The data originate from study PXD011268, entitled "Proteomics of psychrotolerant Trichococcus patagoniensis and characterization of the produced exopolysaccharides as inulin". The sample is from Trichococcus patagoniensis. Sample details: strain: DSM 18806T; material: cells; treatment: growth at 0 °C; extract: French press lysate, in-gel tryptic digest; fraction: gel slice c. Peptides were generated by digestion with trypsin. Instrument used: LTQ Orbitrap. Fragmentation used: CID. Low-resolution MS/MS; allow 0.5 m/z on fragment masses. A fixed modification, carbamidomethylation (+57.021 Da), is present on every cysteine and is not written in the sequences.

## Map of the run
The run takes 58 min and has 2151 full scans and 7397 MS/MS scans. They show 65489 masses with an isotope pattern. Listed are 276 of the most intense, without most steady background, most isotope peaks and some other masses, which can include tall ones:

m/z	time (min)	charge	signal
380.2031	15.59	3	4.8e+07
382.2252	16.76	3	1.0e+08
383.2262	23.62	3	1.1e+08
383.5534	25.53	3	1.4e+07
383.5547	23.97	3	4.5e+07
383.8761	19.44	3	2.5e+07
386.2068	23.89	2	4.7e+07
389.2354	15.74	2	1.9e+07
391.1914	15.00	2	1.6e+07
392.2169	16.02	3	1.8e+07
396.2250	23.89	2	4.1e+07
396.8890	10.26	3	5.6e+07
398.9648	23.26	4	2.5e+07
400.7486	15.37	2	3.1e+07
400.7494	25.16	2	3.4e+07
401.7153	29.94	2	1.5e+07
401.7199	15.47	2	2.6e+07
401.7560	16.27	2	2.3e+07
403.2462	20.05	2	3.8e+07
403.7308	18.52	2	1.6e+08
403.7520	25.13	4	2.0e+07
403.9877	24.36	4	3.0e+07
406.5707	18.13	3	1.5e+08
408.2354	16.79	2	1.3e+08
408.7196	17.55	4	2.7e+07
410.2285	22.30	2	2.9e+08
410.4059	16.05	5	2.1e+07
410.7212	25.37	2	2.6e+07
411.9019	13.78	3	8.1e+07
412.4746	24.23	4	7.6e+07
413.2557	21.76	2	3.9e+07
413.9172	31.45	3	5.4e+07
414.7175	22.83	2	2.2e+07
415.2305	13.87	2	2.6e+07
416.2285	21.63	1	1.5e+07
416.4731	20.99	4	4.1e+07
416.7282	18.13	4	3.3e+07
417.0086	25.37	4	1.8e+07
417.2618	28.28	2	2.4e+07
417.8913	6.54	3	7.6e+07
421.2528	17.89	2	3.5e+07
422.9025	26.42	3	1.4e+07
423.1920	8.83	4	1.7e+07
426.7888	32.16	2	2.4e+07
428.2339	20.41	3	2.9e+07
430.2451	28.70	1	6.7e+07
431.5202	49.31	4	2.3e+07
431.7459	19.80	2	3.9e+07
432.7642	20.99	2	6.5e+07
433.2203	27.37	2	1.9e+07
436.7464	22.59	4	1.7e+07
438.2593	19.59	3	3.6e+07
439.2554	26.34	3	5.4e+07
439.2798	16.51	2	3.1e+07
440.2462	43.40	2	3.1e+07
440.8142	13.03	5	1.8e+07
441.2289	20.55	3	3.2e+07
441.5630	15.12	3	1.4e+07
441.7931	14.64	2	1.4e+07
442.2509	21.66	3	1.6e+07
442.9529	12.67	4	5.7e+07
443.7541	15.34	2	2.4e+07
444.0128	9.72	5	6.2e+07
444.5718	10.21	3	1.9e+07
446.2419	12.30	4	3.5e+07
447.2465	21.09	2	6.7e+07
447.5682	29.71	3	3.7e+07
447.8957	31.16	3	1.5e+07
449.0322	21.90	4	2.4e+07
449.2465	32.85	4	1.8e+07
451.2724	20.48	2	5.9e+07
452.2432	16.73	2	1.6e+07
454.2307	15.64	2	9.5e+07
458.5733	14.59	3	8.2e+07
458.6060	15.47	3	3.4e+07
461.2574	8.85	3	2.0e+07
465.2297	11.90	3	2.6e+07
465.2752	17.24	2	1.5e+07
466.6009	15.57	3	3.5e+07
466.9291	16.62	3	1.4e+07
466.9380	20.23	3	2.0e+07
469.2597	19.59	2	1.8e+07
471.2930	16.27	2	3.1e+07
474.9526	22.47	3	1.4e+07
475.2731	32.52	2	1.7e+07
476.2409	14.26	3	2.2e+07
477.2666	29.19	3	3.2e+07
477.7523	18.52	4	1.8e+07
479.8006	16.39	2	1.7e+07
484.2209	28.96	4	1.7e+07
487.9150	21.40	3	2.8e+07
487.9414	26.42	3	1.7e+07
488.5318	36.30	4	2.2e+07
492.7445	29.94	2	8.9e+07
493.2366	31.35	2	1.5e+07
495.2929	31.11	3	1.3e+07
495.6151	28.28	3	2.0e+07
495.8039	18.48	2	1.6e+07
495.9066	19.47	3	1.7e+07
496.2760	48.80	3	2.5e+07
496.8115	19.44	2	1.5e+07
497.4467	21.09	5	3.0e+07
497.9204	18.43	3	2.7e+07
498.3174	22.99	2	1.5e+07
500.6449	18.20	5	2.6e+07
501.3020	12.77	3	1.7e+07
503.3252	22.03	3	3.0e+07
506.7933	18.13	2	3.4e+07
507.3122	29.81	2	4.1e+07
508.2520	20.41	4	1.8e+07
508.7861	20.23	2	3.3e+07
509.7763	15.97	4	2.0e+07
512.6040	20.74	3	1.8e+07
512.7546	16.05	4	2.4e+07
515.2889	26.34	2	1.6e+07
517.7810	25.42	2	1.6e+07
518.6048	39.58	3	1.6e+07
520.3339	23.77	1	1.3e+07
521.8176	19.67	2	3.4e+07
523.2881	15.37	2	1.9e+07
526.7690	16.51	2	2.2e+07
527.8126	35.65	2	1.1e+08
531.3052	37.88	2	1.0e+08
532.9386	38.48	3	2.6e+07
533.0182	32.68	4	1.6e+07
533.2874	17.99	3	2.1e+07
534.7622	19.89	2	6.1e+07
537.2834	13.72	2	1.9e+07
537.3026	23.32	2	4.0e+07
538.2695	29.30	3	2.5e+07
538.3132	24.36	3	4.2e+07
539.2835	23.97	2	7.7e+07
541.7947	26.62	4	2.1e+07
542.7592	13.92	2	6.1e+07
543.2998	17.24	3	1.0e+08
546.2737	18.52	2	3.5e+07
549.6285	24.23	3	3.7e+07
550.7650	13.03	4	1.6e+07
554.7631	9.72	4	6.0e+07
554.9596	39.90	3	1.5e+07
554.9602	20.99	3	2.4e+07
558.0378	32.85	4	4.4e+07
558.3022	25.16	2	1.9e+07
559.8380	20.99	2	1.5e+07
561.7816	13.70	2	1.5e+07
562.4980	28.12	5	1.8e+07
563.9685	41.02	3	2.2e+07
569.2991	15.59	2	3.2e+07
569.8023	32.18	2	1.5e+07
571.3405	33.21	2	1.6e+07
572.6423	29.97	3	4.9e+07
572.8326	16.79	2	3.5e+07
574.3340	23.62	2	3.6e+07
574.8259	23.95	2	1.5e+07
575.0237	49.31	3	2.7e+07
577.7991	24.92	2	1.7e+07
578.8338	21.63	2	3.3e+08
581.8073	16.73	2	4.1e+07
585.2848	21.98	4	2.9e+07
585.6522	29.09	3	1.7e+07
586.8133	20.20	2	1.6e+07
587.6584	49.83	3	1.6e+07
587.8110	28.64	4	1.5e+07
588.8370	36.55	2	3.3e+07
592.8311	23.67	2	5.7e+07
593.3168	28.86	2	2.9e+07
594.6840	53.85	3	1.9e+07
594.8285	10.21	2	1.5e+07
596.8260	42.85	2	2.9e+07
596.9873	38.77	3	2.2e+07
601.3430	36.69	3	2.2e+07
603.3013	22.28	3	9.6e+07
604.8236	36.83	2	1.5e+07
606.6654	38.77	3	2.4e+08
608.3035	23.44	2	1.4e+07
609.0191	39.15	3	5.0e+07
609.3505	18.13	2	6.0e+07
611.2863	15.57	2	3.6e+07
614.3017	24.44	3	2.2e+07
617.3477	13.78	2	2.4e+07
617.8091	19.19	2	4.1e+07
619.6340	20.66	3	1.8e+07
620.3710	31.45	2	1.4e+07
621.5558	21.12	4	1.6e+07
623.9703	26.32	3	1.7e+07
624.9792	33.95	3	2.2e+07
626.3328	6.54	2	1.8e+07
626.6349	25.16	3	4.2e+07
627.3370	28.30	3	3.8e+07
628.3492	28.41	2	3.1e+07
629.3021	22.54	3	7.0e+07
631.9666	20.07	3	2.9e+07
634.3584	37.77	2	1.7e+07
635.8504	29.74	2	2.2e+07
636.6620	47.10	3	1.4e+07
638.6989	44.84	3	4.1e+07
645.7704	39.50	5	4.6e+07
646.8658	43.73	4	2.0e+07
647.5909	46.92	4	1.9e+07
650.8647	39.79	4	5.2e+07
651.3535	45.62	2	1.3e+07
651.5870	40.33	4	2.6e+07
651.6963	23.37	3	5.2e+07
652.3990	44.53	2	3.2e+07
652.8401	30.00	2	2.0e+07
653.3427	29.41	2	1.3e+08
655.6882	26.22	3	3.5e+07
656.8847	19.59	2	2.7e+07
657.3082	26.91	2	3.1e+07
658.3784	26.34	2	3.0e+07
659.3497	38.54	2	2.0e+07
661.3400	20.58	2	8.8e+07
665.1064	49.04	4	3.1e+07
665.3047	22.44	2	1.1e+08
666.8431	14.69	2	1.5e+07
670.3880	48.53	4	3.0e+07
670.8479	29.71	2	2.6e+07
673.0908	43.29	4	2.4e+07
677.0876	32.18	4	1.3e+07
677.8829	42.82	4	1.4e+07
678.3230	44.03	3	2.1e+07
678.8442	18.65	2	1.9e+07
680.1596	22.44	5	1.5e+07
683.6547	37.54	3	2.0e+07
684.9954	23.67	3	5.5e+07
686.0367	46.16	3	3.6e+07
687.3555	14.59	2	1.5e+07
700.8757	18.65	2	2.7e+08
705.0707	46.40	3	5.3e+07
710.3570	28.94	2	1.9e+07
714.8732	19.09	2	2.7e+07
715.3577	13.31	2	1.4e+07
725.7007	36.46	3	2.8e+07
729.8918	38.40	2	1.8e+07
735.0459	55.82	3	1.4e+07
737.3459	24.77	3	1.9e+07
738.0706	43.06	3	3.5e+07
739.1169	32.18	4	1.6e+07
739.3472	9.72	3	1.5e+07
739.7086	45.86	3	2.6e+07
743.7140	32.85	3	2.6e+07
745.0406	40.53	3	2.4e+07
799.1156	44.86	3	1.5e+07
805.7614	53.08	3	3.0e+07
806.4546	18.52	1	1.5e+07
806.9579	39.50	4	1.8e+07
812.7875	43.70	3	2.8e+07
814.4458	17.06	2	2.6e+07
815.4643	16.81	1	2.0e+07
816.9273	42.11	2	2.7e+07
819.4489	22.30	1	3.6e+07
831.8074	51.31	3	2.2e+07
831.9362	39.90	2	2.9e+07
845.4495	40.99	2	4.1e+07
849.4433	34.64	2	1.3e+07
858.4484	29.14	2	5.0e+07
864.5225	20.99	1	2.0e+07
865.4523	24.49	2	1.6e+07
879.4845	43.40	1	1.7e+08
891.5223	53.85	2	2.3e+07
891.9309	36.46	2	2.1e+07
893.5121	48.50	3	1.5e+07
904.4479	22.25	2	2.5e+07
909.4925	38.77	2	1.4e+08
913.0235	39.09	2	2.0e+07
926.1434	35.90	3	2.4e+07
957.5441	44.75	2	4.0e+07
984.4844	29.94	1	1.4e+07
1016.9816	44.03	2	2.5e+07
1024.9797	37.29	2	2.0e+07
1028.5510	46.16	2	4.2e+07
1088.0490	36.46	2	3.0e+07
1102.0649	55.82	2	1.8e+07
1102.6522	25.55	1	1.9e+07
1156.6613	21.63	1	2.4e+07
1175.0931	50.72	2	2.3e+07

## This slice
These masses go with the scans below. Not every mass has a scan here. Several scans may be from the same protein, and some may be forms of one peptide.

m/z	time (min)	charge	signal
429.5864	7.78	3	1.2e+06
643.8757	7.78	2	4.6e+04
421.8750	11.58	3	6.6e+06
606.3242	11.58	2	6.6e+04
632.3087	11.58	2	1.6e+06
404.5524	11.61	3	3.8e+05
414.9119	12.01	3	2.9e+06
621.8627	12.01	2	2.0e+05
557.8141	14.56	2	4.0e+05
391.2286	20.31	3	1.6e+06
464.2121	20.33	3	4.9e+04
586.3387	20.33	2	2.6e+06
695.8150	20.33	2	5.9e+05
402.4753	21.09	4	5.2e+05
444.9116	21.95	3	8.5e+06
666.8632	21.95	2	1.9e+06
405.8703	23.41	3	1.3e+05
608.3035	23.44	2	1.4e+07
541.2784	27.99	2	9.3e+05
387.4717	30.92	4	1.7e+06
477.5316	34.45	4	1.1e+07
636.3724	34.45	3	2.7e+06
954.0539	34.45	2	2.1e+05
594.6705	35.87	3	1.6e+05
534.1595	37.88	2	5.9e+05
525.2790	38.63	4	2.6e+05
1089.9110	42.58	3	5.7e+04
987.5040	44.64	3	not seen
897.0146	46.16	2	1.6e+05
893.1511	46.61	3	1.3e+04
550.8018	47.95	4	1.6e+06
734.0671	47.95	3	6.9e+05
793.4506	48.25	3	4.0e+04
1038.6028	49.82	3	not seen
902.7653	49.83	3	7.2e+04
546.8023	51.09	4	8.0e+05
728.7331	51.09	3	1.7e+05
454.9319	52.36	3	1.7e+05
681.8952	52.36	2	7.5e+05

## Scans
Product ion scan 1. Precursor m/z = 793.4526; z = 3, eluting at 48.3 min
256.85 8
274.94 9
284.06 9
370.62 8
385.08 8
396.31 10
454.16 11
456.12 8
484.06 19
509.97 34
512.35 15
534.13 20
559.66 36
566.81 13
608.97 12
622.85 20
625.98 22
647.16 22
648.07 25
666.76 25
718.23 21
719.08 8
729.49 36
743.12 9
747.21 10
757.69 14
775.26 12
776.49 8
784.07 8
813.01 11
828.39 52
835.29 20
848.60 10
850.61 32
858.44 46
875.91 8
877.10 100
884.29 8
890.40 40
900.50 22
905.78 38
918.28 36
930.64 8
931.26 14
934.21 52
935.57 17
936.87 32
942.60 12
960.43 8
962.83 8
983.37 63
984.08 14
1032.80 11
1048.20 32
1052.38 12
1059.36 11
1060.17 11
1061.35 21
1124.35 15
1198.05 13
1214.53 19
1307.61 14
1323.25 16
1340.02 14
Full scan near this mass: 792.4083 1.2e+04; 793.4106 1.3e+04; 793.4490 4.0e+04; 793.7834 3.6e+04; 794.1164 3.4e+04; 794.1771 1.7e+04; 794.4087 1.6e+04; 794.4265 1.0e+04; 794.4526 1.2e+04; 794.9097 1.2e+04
ID: LGLEVNPDIPLITSVGRLTDQK (confidence 90%)
Assignments: 274.94 y2 | 828.39 y15²⁺ | 877.10 y16²⁺ | 934.21 y17²⁺ | 983.37 y18²⁺ | 1048.20 y19²⁺ | 284.06 b3 | 512.35 b5 | 935.57 b18-H2O²⁺

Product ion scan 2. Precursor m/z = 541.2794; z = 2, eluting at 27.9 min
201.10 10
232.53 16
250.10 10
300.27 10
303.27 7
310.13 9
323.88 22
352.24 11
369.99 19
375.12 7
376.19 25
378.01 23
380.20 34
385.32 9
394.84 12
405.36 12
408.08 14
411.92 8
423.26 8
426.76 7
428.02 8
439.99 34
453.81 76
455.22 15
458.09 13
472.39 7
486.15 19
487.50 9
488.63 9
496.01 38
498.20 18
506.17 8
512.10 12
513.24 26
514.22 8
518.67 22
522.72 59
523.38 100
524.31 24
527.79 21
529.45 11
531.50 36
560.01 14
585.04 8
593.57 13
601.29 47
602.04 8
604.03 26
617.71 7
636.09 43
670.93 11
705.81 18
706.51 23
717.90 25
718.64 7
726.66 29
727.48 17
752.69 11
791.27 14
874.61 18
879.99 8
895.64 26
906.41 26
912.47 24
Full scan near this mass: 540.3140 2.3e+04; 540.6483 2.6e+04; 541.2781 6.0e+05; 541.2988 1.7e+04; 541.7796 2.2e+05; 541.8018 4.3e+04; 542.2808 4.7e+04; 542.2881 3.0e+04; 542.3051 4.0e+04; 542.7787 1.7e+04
ID: SVGMFIAGSGR (confidence 90%)
Assignments: 376.19 y4 | 895.64 y9 | 375.12 b4 | 706.51 b7

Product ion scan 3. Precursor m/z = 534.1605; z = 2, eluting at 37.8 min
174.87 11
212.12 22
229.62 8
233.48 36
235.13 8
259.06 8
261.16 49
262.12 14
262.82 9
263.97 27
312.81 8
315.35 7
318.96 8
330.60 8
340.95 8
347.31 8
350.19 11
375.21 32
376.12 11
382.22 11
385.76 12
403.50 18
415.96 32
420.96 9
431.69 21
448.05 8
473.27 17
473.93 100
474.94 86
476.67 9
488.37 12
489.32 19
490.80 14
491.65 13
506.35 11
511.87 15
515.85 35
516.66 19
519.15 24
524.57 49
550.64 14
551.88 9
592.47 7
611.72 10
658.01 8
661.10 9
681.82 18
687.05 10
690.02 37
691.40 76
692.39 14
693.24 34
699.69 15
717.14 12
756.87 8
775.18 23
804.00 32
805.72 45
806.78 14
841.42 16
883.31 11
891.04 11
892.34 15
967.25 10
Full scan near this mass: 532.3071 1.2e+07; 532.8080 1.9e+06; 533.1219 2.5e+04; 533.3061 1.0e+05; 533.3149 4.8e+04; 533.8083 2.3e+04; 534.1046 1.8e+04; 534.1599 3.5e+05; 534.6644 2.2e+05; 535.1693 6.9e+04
ID: no reliable match

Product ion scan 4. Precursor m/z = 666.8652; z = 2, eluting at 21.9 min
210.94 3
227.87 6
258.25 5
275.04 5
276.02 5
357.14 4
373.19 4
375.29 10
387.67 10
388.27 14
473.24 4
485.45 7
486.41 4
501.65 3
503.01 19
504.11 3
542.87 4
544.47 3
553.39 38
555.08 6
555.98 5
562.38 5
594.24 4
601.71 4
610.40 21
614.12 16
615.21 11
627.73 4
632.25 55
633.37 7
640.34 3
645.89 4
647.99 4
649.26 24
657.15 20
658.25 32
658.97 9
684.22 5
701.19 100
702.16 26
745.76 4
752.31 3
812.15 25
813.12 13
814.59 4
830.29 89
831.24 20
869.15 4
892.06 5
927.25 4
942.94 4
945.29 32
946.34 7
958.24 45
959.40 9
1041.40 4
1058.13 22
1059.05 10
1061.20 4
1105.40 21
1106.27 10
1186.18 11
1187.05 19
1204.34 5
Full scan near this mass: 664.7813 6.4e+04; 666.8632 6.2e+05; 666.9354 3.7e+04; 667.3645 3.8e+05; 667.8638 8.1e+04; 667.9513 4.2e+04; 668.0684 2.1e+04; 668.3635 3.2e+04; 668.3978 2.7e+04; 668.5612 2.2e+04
ID: LNFKEPTDIQK (confidence 99%)
Assignments: 275.04 y2 | 388.27 y3 | 701.19 y6 | 830.29 y7 | 958.24 y8 | 1105.40 y9 | 553.39 y9²⁺ | 610.40 y10²⁺ | 227.87 b2 | 375.29 b3 | 632.25 b5 | 945.29 b8 | 1058.13 b9 | 684.22 y6-NH3 | 210.94 b2-NH3 | 357.14 b3-H2O | 614.12 b5-H2O | 927.25 b8-H2O | 1041.40 b9-NH3 | 503.01 y4 or b4 | 812.15 b7-H2O or y7-H2O | 633.37 b5 M+1 | 702.16 y6 M+1 | 831.24 y7 M+1 | 946.34 b8 M+1 | 959.40 y8 M+1 | 1059.05 b9 M+1 | 1106.27 y9 M+1

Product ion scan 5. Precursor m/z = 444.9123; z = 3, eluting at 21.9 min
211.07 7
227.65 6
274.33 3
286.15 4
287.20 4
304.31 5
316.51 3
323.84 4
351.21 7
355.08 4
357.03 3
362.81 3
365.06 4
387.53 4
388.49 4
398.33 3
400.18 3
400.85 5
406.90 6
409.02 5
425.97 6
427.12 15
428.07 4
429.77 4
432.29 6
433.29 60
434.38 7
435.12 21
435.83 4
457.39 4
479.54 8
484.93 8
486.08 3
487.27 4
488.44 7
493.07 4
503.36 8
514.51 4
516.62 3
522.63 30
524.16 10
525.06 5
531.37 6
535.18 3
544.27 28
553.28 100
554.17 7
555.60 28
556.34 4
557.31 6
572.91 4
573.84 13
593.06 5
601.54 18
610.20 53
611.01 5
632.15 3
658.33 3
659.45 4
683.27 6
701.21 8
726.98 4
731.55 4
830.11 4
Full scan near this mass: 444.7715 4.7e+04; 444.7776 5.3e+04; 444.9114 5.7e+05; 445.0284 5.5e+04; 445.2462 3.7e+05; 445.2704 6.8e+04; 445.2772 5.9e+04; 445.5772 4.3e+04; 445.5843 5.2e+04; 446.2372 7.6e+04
The same neutral mass as scan 4, in a different charge state and at about the same time. The peaks in common include that scan's y6, y9²⁺ and y10²⁺.
ID: LNFKEPTDIQK (confidence 99%)
Assignments: 701.21 y6 | 553.28 y9²⁺ | 610.20 y10²⁺ | 544.27 y9-H2O²⁺ | 601.54 y10-H2O²⁺

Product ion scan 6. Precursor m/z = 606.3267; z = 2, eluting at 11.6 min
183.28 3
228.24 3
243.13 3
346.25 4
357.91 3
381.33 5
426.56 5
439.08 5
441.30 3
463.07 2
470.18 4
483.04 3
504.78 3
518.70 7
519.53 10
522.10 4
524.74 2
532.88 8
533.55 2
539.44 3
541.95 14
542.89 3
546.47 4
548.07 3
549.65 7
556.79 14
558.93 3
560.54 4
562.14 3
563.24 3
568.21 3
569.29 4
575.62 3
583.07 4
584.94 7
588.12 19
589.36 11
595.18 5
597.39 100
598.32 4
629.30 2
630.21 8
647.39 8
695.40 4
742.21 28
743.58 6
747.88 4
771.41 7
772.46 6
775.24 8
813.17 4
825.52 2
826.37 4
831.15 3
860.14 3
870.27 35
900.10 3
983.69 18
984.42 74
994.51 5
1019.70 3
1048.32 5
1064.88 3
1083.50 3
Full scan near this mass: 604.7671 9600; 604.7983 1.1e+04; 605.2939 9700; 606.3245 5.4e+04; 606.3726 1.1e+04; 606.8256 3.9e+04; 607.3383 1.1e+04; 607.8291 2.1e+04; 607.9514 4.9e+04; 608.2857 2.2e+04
ID: VKNGAPTYYAK (confidence 99%)
Assignments: 742.21 y6 | 870.27 y8 | 984.42 y9 | 556.79 y10²⁺ | 228.24 b2 | 470.18 b5 | 994.51 b9 | 597.39 precursor-H2O²⁺

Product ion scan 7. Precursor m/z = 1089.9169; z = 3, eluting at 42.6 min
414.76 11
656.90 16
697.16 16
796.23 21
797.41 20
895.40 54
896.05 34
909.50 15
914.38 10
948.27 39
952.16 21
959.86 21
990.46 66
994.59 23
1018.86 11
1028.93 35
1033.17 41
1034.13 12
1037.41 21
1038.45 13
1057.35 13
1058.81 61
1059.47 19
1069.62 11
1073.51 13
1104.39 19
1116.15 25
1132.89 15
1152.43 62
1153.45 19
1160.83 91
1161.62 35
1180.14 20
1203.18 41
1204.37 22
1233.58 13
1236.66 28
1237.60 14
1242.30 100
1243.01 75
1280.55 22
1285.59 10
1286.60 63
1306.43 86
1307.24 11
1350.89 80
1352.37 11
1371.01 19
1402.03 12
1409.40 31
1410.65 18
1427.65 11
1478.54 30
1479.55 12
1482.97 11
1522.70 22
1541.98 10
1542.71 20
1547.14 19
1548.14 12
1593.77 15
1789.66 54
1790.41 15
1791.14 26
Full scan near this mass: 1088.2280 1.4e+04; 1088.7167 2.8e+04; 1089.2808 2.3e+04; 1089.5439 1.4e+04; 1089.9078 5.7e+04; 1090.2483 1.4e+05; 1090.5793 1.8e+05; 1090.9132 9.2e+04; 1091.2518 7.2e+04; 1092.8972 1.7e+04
ID: AIDDLEKYGVVFKPVAIEKDQLVETYER (confidence 99%)
Assignments: 697.16 y5 | 796.23 y6 | 909.50 y7 | 1037.41 y8 | 1152.43 y9 | 1280.55 y10 | 1409.40 y11 | 1522.70 y12 | 1593.77 y13 | 1789.66 y15 | 895.40 y15²⁺ | 959.86 y16²⁺ | 1033.17 y17²⁺ | 1160.83 y20²⁺ | 1242.30 y21²⁺ | 1306.43 y22²⁺ | 1371.01 y23²⁺ | 1427.65 y24²⁺ | 990.46 y25³⁺ | 1542.71 y26²⁺ | 948.27 b8 | 1104.39 b10 | 1478.54 b13 | 994.59 b18²⁺ | 1058.81 b19²⁺ | 1116.15 b20²⁺ | 1180.14 b21²⁺ | 1236.66 b22²⁺ | 1286.60 b23²⁺ | 1350.89 b24²⁺ | 1482.97 b26²⁺ | 1547.14 b27²⁺ | 1073.51 y18-H2O²⁺ | 1038.45 y8 M+1 | 1153.45 y9 M+1 | 1479.55 b13 M+1

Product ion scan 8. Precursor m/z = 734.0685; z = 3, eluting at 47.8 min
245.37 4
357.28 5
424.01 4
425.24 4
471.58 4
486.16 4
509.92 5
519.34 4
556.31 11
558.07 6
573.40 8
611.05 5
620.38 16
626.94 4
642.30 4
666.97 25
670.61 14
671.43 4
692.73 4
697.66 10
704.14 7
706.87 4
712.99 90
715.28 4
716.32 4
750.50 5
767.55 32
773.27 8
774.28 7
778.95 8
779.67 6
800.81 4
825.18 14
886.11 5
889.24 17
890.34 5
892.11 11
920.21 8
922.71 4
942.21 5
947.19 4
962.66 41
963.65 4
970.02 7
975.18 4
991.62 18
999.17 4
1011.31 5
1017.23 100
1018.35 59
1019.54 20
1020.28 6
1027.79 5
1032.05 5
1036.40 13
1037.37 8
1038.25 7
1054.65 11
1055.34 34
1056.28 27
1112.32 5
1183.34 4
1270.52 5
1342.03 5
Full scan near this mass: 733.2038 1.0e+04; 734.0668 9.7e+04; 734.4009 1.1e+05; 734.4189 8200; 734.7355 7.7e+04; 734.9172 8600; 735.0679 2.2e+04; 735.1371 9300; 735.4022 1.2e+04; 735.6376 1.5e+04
ID: M(ox)EFKDFQLKPFLLEAISK (confidence 99%)
Assignments: 773.27 y7 | 920.21 y8 | 1017.23 y9 | 573.40 y10²⁺ | 767.55 y13²⁺ | 825.18 y14²⁺ | 889.24 y15²⁺ | 962.66 y16²⁺ | 424.01 b3 | 666.97 b5 | 942.21 b7 | 471.58 b7²⁺ | 1055.34 b8 | 1183.34 b9 | 892.11 b14²⁺ | 1018.35 y9 M+1 | 1056.28 b8 M+1

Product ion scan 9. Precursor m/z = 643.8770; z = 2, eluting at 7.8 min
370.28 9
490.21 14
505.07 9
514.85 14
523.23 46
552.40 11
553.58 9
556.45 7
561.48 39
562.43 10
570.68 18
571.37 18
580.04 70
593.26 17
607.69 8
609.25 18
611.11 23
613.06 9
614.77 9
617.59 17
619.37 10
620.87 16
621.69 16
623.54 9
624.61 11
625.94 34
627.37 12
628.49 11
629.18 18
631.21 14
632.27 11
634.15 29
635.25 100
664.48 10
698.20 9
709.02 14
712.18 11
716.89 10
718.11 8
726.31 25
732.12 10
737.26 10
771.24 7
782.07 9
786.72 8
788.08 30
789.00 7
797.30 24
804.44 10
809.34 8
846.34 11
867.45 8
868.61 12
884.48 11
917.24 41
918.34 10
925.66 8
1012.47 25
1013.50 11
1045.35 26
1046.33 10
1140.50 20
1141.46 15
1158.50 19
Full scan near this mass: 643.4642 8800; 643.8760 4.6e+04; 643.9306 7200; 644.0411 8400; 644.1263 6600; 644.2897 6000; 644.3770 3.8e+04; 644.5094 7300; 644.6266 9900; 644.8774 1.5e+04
ID: KLKENIASQQK (confidence 99%)
Assignments: 490.21 y4 | 561.48 y5 | 788.08 y7 | 917.24 y8 | 1045.35 y9 | 523.23 y9²⁺ | 1158.50 y10 | 580.04 y10²⁺ | 370.28 b3 | 613.06 b5 | 726.31 b6 | 797.30 b7 | 884.48 b8 | 1012.47 b9 | 1140.50 b10 | 771.24 y7-NH3 | 867.45 b8-NH3 | 562.43 y5 M+1 | 789.00 y7 M+1 | 918.34 y8 M+1 | 1013.50 b9 M+1 | 1046.33 y9 M+1 | 1141.46 b10 M+1

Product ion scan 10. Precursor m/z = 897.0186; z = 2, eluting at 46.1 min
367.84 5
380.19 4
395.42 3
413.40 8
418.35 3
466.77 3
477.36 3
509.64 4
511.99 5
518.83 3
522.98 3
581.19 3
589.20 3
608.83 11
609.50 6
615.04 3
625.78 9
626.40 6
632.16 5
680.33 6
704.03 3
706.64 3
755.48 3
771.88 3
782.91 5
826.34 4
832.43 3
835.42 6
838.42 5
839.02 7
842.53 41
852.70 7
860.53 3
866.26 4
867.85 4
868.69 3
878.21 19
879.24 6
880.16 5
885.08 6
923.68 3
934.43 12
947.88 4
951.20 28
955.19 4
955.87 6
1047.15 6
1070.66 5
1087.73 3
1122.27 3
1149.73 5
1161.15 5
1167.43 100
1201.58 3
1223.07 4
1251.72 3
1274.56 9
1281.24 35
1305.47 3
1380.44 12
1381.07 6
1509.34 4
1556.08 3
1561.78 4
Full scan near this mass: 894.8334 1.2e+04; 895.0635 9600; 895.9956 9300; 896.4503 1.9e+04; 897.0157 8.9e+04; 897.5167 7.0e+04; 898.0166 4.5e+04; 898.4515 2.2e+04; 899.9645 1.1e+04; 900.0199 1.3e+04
ID: LGLEVNPDIPLITSVGR (confidence 99%)
Assignments: 632.16 y6 | 842.53 y8 | 1167.43 y11 | 1281.24 y12 | 1380.44 y13 | 838.42 b8 | 951.20 b9 | 1274.56 b12 | 1561.78 b15 | 934.43 b9-NH3

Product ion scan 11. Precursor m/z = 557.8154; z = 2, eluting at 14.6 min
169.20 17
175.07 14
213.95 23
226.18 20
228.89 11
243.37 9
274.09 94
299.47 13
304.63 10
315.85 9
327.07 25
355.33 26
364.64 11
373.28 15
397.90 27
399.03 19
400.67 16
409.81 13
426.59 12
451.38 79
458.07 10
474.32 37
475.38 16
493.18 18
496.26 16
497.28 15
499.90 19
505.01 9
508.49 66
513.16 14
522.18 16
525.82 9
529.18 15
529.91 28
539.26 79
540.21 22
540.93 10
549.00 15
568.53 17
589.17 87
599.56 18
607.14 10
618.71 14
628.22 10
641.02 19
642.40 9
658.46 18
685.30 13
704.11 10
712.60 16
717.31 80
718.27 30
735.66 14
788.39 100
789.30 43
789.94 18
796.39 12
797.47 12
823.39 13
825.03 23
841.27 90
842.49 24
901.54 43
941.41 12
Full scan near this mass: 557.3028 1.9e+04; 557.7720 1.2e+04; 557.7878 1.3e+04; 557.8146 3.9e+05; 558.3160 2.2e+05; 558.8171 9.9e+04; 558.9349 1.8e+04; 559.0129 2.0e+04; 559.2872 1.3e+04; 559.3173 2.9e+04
ID: VNIAKDAEVR (confidence 99%)
Assignments: 175.07 y1 | 274.09 y2 | 474.32 y4 | 589.17 y5 | 717.31 y6 | 788.39 y7 | 901.54 y8 | 451.38 y8²⁺ | 508.49 y9²⁺ | 213.95 b2 | 327.07 b3 | 841.27 b8 | 823.39 b8-H2O | 549.00 precursor-H2O²⁺ | 475.38 y4 M+1 | 718.27 y6 M+1 | 789.30 y7 M+1

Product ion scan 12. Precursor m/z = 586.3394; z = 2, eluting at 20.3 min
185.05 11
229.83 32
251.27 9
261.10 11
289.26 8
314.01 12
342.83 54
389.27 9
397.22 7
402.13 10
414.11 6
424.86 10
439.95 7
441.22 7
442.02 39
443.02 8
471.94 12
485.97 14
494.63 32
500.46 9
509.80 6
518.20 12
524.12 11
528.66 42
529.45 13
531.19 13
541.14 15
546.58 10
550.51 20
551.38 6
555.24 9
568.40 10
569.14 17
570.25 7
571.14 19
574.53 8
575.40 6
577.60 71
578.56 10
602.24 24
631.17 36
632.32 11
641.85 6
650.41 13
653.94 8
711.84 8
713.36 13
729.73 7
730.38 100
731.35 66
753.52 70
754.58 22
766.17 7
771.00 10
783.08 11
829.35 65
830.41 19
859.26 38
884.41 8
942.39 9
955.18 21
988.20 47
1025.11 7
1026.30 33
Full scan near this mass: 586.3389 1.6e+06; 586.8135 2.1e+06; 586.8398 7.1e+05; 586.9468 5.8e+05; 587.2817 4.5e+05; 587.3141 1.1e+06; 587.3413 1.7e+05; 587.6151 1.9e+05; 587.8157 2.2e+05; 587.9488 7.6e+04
ID: DNLVVLEKNK (confidence 99%)
Assignments: 261.10 y2 | 518.20 y4 | 631.17 y5 | 730.38 y6 | 829.35 y7 | 942.39 y8 | 528.66 y9²⁺ | 229.83 b2 | 342.83 b3 | 442.02 b4 | 541.14 b5 | 524.12 b5-NH3 | 766.17 b7-NH3 | 414.11 a4 | 443.02 b4 M+1 | 632.32 y5 M+1 | 830.41 y7 M+1

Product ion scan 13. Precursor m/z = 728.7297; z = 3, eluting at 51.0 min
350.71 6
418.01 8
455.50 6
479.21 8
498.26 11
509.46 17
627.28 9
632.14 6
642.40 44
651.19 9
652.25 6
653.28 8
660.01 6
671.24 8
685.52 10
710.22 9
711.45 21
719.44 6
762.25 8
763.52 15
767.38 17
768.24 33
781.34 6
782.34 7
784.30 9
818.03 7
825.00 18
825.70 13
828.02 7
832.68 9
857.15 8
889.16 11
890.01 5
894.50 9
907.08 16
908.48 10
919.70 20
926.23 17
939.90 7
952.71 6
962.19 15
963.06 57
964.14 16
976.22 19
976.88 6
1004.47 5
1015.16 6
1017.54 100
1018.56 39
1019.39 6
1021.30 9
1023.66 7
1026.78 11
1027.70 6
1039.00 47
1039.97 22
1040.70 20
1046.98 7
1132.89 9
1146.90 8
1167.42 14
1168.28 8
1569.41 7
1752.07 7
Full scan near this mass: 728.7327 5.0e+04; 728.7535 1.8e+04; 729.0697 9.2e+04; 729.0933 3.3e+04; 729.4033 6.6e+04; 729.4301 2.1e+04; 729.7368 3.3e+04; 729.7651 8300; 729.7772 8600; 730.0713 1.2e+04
Against scan 8, this peptide measures about 16.02 Da lighter. The peaks in common include scan 8's y9, y13²⁺, y14²⁺, y15²⁺ and y16²⁺. Moved by the same mass: that scan's b5 to 651.19, b7 to 926.23, b9 to 1167.42.
ID: MEFKDFQLKPFLLEAISK (confidence 99%)
Assignments: 418.01 y4 | 1017.54 y9 | 509.46 y9²⁺ | 767.38 y13²⁺ | 825.00 y14²⁺ | 889.16 y15²⁺ | 962.19 y16²⁺ | 1026.78 y17²⁺ | 651.19 b5 | 926.23 b7 | 1167.42 b9 | 919.70 b15²⁺ | 976.22 b16²⁺ | 1021.30 b8-H2O | 642.40 y16³⁺ or y6-H2O | 1018.56 y9 M+1 | 1168.28 b9 M+1

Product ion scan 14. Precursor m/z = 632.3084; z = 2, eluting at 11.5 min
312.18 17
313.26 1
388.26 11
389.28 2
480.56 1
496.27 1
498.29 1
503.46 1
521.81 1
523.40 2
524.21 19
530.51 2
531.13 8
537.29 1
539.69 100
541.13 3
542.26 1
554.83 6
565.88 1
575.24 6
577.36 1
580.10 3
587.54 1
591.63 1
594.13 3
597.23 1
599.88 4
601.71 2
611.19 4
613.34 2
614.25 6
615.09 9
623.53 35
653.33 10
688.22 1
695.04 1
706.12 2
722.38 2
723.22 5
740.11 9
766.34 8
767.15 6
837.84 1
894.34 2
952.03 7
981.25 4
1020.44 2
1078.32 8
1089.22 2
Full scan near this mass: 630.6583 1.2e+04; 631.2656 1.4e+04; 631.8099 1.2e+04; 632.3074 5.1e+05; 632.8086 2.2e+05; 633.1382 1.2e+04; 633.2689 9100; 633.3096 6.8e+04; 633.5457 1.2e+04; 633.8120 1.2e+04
ID: NAPSQLEPDHR (confidence 99%)
Assignments: 312.18 y2 | 524.21 y4 | 653.33 y5 | 766.34 y6 | 981.25 y8 | 1078.32 y9 | 539.69 y9²⁺ | 575.24 y10²⁺ | 611.19 b6 | 740.11 b7 | 1089.22 b10 | 594.13 b6-NH3 | 722.38 b7-H2O | 723.22 b7-NH3 | 623.53 precursor-H2O²⁺

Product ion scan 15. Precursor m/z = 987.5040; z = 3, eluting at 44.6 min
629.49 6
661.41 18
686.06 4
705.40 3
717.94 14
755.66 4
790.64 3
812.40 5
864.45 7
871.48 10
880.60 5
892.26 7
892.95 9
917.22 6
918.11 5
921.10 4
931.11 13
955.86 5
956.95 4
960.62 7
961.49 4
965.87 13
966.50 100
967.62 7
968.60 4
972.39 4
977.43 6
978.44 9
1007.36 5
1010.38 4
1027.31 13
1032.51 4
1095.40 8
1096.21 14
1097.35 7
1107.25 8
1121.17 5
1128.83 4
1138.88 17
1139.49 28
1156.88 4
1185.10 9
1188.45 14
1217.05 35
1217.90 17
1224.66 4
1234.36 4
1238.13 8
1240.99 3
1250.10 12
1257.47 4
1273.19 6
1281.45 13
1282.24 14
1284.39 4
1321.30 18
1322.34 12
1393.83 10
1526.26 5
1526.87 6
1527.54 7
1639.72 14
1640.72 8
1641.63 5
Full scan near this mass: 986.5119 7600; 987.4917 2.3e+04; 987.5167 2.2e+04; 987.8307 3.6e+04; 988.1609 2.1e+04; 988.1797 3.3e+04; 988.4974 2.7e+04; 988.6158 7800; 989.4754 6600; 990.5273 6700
ID: GIDIEGVSHVINYELPKDM(ox)EFFVHR (confidence 99%)
Assignments: 1096.21 y8 | 1321.30 y10 | 661.41 y10²⁺ | 717.94 y11²⁺ | 977.43 y15²⁺ | 1027.31 y16²⁺ | 1095.40 y17²⁺ | 1139.49 y18²⁺ | 1188.45 y19²⁺ | 1217.05 y20²⁺ | 1281.45 y21²⁺ | 1007.36 b10 | 1234.36 b12 | 1639.72 b15 | 1393.83 b24²⁺ | 1097.35 y8 M+1 | 1322.34 y10 M+1 | 1640.72 b15 M+1

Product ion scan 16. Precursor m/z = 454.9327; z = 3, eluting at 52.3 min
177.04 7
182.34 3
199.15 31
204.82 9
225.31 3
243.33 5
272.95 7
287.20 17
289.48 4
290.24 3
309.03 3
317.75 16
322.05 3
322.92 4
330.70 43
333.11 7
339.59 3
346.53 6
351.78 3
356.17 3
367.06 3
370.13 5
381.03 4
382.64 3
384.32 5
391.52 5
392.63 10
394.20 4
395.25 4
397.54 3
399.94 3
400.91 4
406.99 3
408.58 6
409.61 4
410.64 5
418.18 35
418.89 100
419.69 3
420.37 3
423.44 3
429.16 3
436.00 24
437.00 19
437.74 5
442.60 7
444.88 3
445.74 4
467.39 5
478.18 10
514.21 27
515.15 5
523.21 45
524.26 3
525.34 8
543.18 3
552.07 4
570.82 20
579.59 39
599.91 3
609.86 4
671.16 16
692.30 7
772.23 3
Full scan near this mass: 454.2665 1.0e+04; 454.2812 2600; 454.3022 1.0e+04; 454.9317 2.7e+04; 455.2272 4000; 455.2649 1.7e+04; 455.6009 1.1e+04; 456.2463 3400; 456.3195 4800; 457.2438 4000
ID: GFIPGAGALTAFLK (confidence 99%)
Assignments: 478.18 y4 | 692.30 y6 | 523.21 y11²⁺ | 579.59 y12²⁺ | 204.82 b2 | 671.16 b8 | 392.63 b9²⁺ | 514.21 y11-H2O²⁺ | 570.82 y12-H2O²⁺

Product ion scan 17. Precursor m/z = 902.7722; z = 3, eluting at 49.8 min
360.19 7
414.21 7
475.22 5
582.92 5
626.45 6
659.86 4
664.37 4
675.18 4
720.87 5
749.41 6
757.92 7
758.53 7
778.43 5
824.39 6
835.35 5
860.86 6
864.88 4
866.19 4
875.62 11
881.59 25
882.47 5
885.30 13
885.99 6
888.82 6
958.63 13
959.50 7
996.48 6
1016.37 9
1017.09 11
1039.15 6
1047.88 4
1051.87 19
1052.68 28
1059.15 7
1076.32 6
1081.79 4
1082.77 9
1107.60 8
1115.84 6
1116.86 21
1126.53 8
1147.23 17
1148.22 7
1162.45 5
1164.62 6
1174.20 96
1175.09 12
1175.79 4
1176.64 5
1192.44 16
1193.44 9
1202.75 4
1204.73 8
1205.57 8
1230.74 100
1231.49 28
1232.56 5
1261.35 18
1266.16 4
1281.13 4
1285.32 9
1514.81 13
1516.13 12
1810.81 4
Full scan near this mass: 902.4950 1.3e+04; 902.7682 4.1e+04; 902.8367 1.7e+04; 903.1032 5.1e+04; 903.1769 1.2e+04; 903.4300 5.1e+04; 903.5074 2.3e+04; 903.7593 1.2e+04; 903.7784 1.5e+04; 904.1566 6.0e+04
ID: M(ox)VIDEADM(ox)TLDLGFLHDVDQIAGR (confidence 99%)
Assignments: 758.53 y7 | 664.37 y12²⁺ | 720.87 y13²⁺ | 778.43 y14²⁺ | 885.30 y16²⁺ | 1016.37 y18²⁺ | 1051.87 y19²⁺ | 1116.86 y20²⁺ | 1174.20 y21²⁺ | 1230.74 y22²⁺ | 360.19 b3 | 475.22 b4 | 675.18 b6 | 1202.75 b21²⁺ | 1107.60 y20-H2O²⁺

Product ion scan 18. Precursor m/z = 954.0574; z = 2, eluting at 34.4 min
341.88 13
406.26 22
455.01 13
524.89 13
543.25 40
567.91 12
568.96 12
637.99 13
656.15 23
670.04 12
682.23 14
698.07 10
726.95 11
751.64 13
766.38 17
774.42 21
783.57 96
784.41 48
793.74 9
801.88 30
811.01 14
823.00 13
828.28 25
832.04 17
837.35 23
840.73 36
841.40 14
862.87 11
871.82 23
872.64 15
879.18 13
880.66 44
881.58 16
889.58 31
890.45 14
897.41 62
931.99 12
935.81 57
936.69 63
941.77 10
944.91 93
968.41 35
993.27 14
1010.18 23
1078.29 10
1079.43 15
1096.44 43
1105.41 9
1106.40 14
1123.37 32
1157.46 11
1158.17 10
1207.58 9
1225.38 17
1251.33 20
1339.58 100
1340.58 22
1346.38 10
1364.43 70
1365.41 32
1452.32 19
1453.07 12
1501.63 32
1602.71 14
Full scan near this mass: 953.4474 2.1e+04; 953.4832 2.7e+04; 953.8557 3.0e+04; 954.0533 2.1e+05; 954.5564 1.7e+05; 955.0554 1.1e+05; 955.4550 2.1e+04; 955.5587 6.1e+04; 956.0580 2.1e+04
ID: ILDLINEQALKIHTASK (confidence 99%)
Assignments: 406.26 y4 | 543.25 y5 | 656.15 y6 | 897.41 y8 | 968.41 y9 | 1096.44 y10 | 1225.38 y11 | 1339.58 y12 | 726.95 y13²⁺ | 783.57 y14²⁺ | 840.73 y15²⁺ | 341.88 b3 | 455.01 b4 | 682.23 b6 | 1010.18 b9 | 1123.37 b10 | 1364.43 b12 | 1501.63 b13 | 1602.71 b14 | 801.88 b14²⁺ | 837.35 b15²⁺ | 1079.43 y10-NH3 | 1207.58 y11-H2O | 993.27 b9-NH3 | 1105.41 b10-H2O | 1106.40 b10-NH3 | 944.91 precursor-H2O²⁺ | 1340.58 y12 M+1 | 1365.41 b12 M+1

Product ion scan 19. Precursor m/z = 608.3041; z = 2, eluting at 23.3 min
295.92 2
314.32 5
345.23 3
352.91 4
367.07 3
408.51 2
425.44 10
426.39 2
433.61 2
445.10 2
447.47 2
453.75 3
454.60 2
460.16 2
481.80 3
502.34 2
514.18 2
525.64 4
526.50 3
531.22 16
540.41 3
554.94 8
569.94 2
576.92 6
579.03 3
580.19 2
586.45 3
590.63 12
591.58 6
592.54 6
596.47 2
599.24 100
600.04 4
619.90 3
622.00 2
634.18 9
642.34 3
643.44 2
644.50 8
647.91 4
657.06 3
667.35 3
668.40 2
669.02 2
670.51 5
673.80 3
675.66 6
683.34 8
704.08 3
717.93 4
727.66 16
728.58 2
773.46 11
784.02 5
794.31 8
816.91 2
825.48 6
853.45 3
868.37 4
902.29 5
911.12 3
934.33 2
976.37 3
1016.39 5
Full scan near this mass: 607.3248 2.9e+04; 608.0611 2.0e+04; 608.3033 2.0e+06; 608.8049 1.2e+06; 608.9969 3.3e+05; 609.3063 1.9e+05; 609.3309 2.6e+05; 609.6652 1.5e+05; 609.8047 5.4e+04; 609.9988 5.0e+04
ID: QNAEEIADGLR (confidence 99%)
Assignments: 345.23 y3 | 460.16 y4 | 531.22 y5 | 644.50 y6 | 773.46 y7 | 425.44 b4-H2O | 667.35 b6-H2O | 853.45 b8-H2O | 599.24 precursor-H2O²⁺

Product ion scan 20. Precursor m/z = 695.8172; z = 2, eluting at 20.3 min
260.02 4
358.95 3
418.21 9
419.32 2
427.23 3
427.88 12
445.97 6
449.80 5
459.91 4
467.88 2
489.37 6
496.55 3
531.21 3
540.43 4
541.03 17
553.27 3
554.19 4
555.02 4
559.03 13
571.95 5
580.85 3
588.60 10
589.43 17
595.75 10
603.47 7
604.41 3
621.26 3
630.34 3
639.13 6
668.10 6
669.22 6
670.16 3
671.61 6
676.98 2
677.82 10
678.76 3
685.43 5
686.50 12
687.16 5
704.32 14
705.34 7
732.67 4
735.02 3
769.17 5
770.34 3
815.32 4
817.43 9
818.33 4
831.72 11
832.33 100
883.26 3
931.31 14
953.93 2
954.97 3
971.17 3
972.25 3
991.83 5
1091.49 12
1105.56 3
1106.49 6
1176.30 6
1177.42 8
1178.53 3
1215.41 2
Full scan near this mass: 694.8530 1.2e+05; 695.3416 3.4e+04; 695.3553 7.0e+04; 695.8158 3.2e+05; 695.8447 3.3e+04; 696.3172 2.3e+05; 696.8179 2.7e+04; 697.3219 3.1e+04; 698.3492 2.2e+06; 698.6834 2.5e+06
ID: ISVCVPNGDCNR (confidence 99%)
Assignments: 621.26 y5 | 832.33 y7 | 931.31 y8 | 1091.49 y9 | 595.75 y10²⁺ | 559.03 b5 | 815.32 y7-NH3 | 541.03 b5-H2O | 531.21 a5 | 686.50 precursor-H2O²⁺

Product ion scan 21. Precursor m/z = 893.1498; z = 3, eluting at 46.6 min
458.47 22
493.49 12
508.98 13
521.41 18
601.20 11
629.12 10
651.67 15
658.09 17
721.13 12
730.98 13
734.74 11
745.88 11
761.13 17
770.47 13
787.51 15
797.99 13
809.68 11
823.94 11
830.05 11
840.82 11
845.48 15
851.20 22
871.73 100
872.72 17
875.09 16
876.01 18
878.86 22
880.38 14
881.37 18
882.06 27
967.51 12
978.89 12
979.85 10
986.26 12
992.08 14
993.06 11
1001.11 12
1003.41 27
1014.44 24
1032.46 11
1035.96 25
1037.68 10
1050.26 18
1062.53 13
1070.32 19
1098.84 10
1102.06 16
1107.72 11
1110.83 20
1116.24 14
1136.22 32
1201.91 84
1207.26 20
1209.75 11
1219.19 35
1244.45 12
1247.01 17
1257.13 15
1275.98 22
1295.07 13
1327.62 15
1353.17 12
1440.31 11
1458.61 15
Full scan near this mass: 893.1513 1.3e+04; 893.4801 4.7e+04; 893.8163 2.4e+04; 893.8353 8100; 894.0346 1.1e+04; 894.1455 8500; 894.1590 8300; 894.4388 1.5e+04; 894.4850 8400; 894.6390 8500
ID: M(ox)KMNSISAILNLTEDETALKPLTK (confidence 45%); else MKM(ox)NSISAILNLTEDETALKPLTK (confidence 45%)
Assignments (best match): 458.47 y4 | 770.47 y7 | 871.73 y8 | 1035.96 y19²⁺ | 1136.22 y21²⁺ | 1201.91 y22²⁺ | 521.41 b4 | 1110.83 b20²⁺ | 658.09 b12-H2O²⁺ | 872.72 y8 M+1

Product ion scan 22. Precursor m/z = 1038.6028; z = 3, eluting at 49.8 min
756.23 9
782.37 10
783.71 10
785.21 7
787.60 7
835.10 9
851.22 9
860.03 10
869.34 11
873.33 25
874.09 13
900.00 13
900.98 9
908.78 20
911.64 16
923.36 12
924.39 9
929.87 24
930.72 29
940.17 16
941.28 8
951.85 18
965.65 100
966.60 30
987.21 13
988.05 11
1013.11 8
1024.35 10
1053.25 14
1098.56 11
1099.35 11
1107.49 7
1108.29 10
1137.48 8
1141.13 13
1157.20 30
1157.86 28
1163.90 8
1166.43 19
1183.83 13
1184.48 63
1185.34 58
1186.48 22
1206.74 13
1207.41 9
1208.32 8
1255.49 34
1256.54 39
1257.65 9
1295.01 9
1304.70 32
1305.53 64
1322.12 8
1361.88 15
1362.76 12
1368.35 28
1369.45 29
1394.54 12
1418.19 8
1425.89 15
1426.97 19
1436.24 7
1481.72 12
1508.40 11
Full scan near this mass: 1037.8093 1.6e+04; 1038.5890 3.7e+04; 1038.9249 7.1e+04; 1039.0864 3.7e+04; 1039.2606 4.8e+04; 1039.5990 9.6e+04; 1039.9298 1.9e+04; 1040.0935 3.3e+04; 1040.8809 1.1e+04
ID: YVENPVVVQLKPEHIIAPAIDNLLLSTK (confidence 99%)
Assignments: 1184.48 y11 | 1255.49 y12 | 1481.72 y14 | 987.21 y18²⁺ | 1107.49 y20²⁺ | 1157.20 y21²⁺ | 1206.74 y22²⁺ | 1256.54 y23²⁺ | 1304.70 y24²⁺ | 1361.88 y25²⁺ | 873.33 b15²⁺ | 929.87 b16²⁺ | 965.65 b17²⁺ | 1185.34 y11 M+1

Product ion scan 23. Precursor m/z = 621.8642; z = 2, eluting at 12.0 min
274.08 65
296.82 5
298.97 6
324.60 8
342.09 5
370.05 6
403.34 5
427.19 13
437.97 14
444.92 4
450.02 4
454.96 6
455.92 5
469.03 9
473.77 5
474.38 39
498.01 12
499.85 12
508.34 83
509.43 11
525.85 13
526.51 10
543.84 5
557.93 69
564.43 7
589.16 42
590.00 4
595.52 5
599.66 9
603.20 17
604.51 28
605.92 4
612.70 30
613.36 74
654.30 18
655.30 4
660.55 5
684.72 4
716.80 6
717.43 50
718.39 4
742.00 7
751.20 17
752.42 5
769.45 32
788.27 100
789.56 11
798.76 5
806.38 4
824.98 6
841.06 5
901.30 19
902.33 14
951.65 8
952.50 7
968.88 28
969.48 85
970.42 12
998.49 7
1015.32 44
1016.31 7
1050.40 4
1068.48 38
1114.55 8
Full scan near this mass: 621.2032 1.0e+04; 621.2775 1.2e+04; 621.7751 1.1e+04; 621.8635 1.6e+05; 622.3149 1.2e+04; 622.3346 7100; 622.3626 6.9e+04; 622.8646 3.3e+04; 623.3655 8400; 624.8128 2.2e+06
Against scan 11, this peptide measures about 128.10 Da heavier. Shared peaks include scan 11's y2, y4, y5, y6, y7, y8 and y9²⁺. Moved by the same mass: that scan's b2 to 342.09 (b3 here), b8 to 969.48 (b9 here).
ID: KVNIAKDAEVR (confidence 99%)
Assignments: 274.08 y2 | 474.38 y4 | 589.16 y5 | 717.43 y6 | 788.27 y7 | 901.30 y8 | 1015.32 y9 | 508.34 y9²⁺ | 1114.55 y10 | 557.93 y10²⁺ | 342.09 b3 | 654.30 b6 | 769.45 b7 | 969.48 b9 | 1068.48 b10 | 998.49 y9-NH3 | 437.97 b4-NH3 | 751.20 b7-H2O | 1050.40 b10-H2O | 427.19 a4 | 612.70 precursor-H2O²⁺ | 590.00 y5 M+1 | 655.30 b6 M+1 | 718.39 y6 M+1 | 902.33 y8 M+1 | 970.42 b9 M+1 | 1016.31 y9 M+1

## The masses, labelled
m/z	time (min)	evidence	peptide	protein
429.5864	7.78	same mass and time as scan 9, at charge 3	KLKENIASQQK	cshB
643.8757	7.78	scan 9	KLKENIASQQK	cshB
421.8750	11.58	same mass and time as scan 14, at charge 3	NAPSQLEPDHR	cshB
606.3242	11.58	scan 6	VKNGAPTYYAK	Glucose-1-phosphate adenylyltransferase (A0A2T5IN24)
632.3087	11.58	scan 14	NAPSQLEPDHR	cshB
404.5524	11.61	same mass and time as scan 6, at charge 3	VKNGAPTYYAK	Glucose-1-phosphate adenylyltransferase (A0A2T5IN24)
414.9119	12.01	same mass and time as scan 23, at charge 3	KVNIAKDAEVR	Glucose-1-phosphate adenylyltransferase (A0A2T5IN24)
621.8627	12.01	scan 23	KVNIAKDAEVR	Glucose-1-phosphate adenylyltransferase (A0A2T5IN24)
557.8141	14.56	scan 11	VNIAKDAEVR	Glucose-1-phosphate adenylyltransferase (A0A2T5IN24)
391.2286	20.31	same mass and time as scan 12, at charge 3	DNLVVLEKNK	Glucose-1-phosphate adenylyltransferase (A0A2T5IN24)
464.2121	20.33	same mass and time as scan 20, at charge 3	ISVCVPNGDCNR	GTP cyclohydrolase 1 type 2 homolog (A0A2T5ILM7)
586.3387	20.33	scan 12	DNLVVLEKNK	Glucose-1-phosphate adenylyltransferase (A0A2T5IN24)
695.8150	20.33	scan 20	ISVCVPNGDCNR	GTP cyclohydrolase 1 type 2 homolog (A0A2T5ILM7)
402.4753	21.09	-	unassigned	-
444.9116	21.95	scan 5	LNFKEPTDIQK	cshB
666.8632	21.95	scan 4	LNFKEPTDIQK	cshB
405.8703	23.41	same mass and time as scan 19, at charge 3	QNAEEIADGLR	cshB
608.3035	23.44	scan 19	QNAEEIADGLR	cshB
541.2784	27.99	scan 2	SVGMFIAGSGR	Glucose-1-phosphate adenylyltransferase (A0A2T5IN24)
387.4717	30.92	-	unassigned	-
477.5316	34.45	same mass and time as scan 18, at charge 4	ILDLINEQALKIHTASK	cshB
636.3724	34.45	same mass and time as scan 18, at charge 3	ILDLINEQALKIHTASK	cshB
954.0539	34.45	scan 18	ILDLINEQALKIHTASK	cshB
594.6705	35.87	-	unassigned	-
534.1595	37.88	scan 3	unassigned	-
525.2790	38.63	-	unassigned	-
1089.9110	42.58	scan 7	AIDDLEKYGVVFKPVAIEKDQLVETYER	cshB
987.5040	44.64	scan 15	GIDIEGVSHVINYELPKDM(ox)EFFVHR	cshB
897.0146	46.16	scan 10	LGLEVNPDIPLITSVGR	glgA
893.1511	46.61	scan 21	M(ox)KMNSISAILNLTEDETALKPLTK (site uncertain)	Glucose-1-phosphate adenylyltransferase (A0A2T5IN24)
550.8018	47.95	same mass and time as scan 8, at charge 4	M(ox)EFKDFQLKPFLLEAISK	cshB
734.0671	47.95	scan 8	M(ox)EFKDFQLKPFLLEAISK	cshB
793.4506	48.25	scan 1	LGLEVNPDIPLITSVGRLTDQK	glgA
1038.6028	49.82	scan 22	YVENPVVVQLKPEHIIAPAIDNLLLSTK	cshB
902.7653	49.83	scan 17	M(ox)VIDEADM(ox)TLDLGFLHDVDQIAGR	cshB
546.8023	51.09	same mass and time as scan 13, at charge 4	MEFKDFQLKPFLLEAISK	cshB
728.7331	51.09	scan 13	MEFKDFQLKPFLLEAISK	cshB
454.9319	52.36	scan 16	GFIPGAGALTAFLK	4-nitrophenyl phosphatase (A0A2T5IJ70)
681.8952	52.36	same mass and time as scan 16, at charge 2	GFIPGAGALTAFLK	4-nitrophenyl phosphatase (A0A2T5IJ70)

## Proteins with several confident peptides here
- Scans 1 and 10: 2 peptides of Glycogen synthase (glgA, A0A2T5IN53). These scans cover residues 285-306 of its 479 residues.
- Scans 2, 6, 11, 12, 21 and 23: 6 peptides of Glucose-1-phosphate adenylyltransferase (C8U37_105120, A0A2T5IN24). These scans cover residues 1-24, 54-64, 283-293, 320-330 and 368-377 of its 381 residues.
- Scans 4, 5, 7, 8, 9, 13, 14, 15, 17, 18, 19 and 22: 10 peptides of DEAD-box ATP-dependent RNA helicase CshB (cshB, A0A2T5ILC8). These scans cover residues 1-29, 133-173, 198-225, 253-263, 305-329, 353-380, 387-397 and 416-426 of its 438 residues.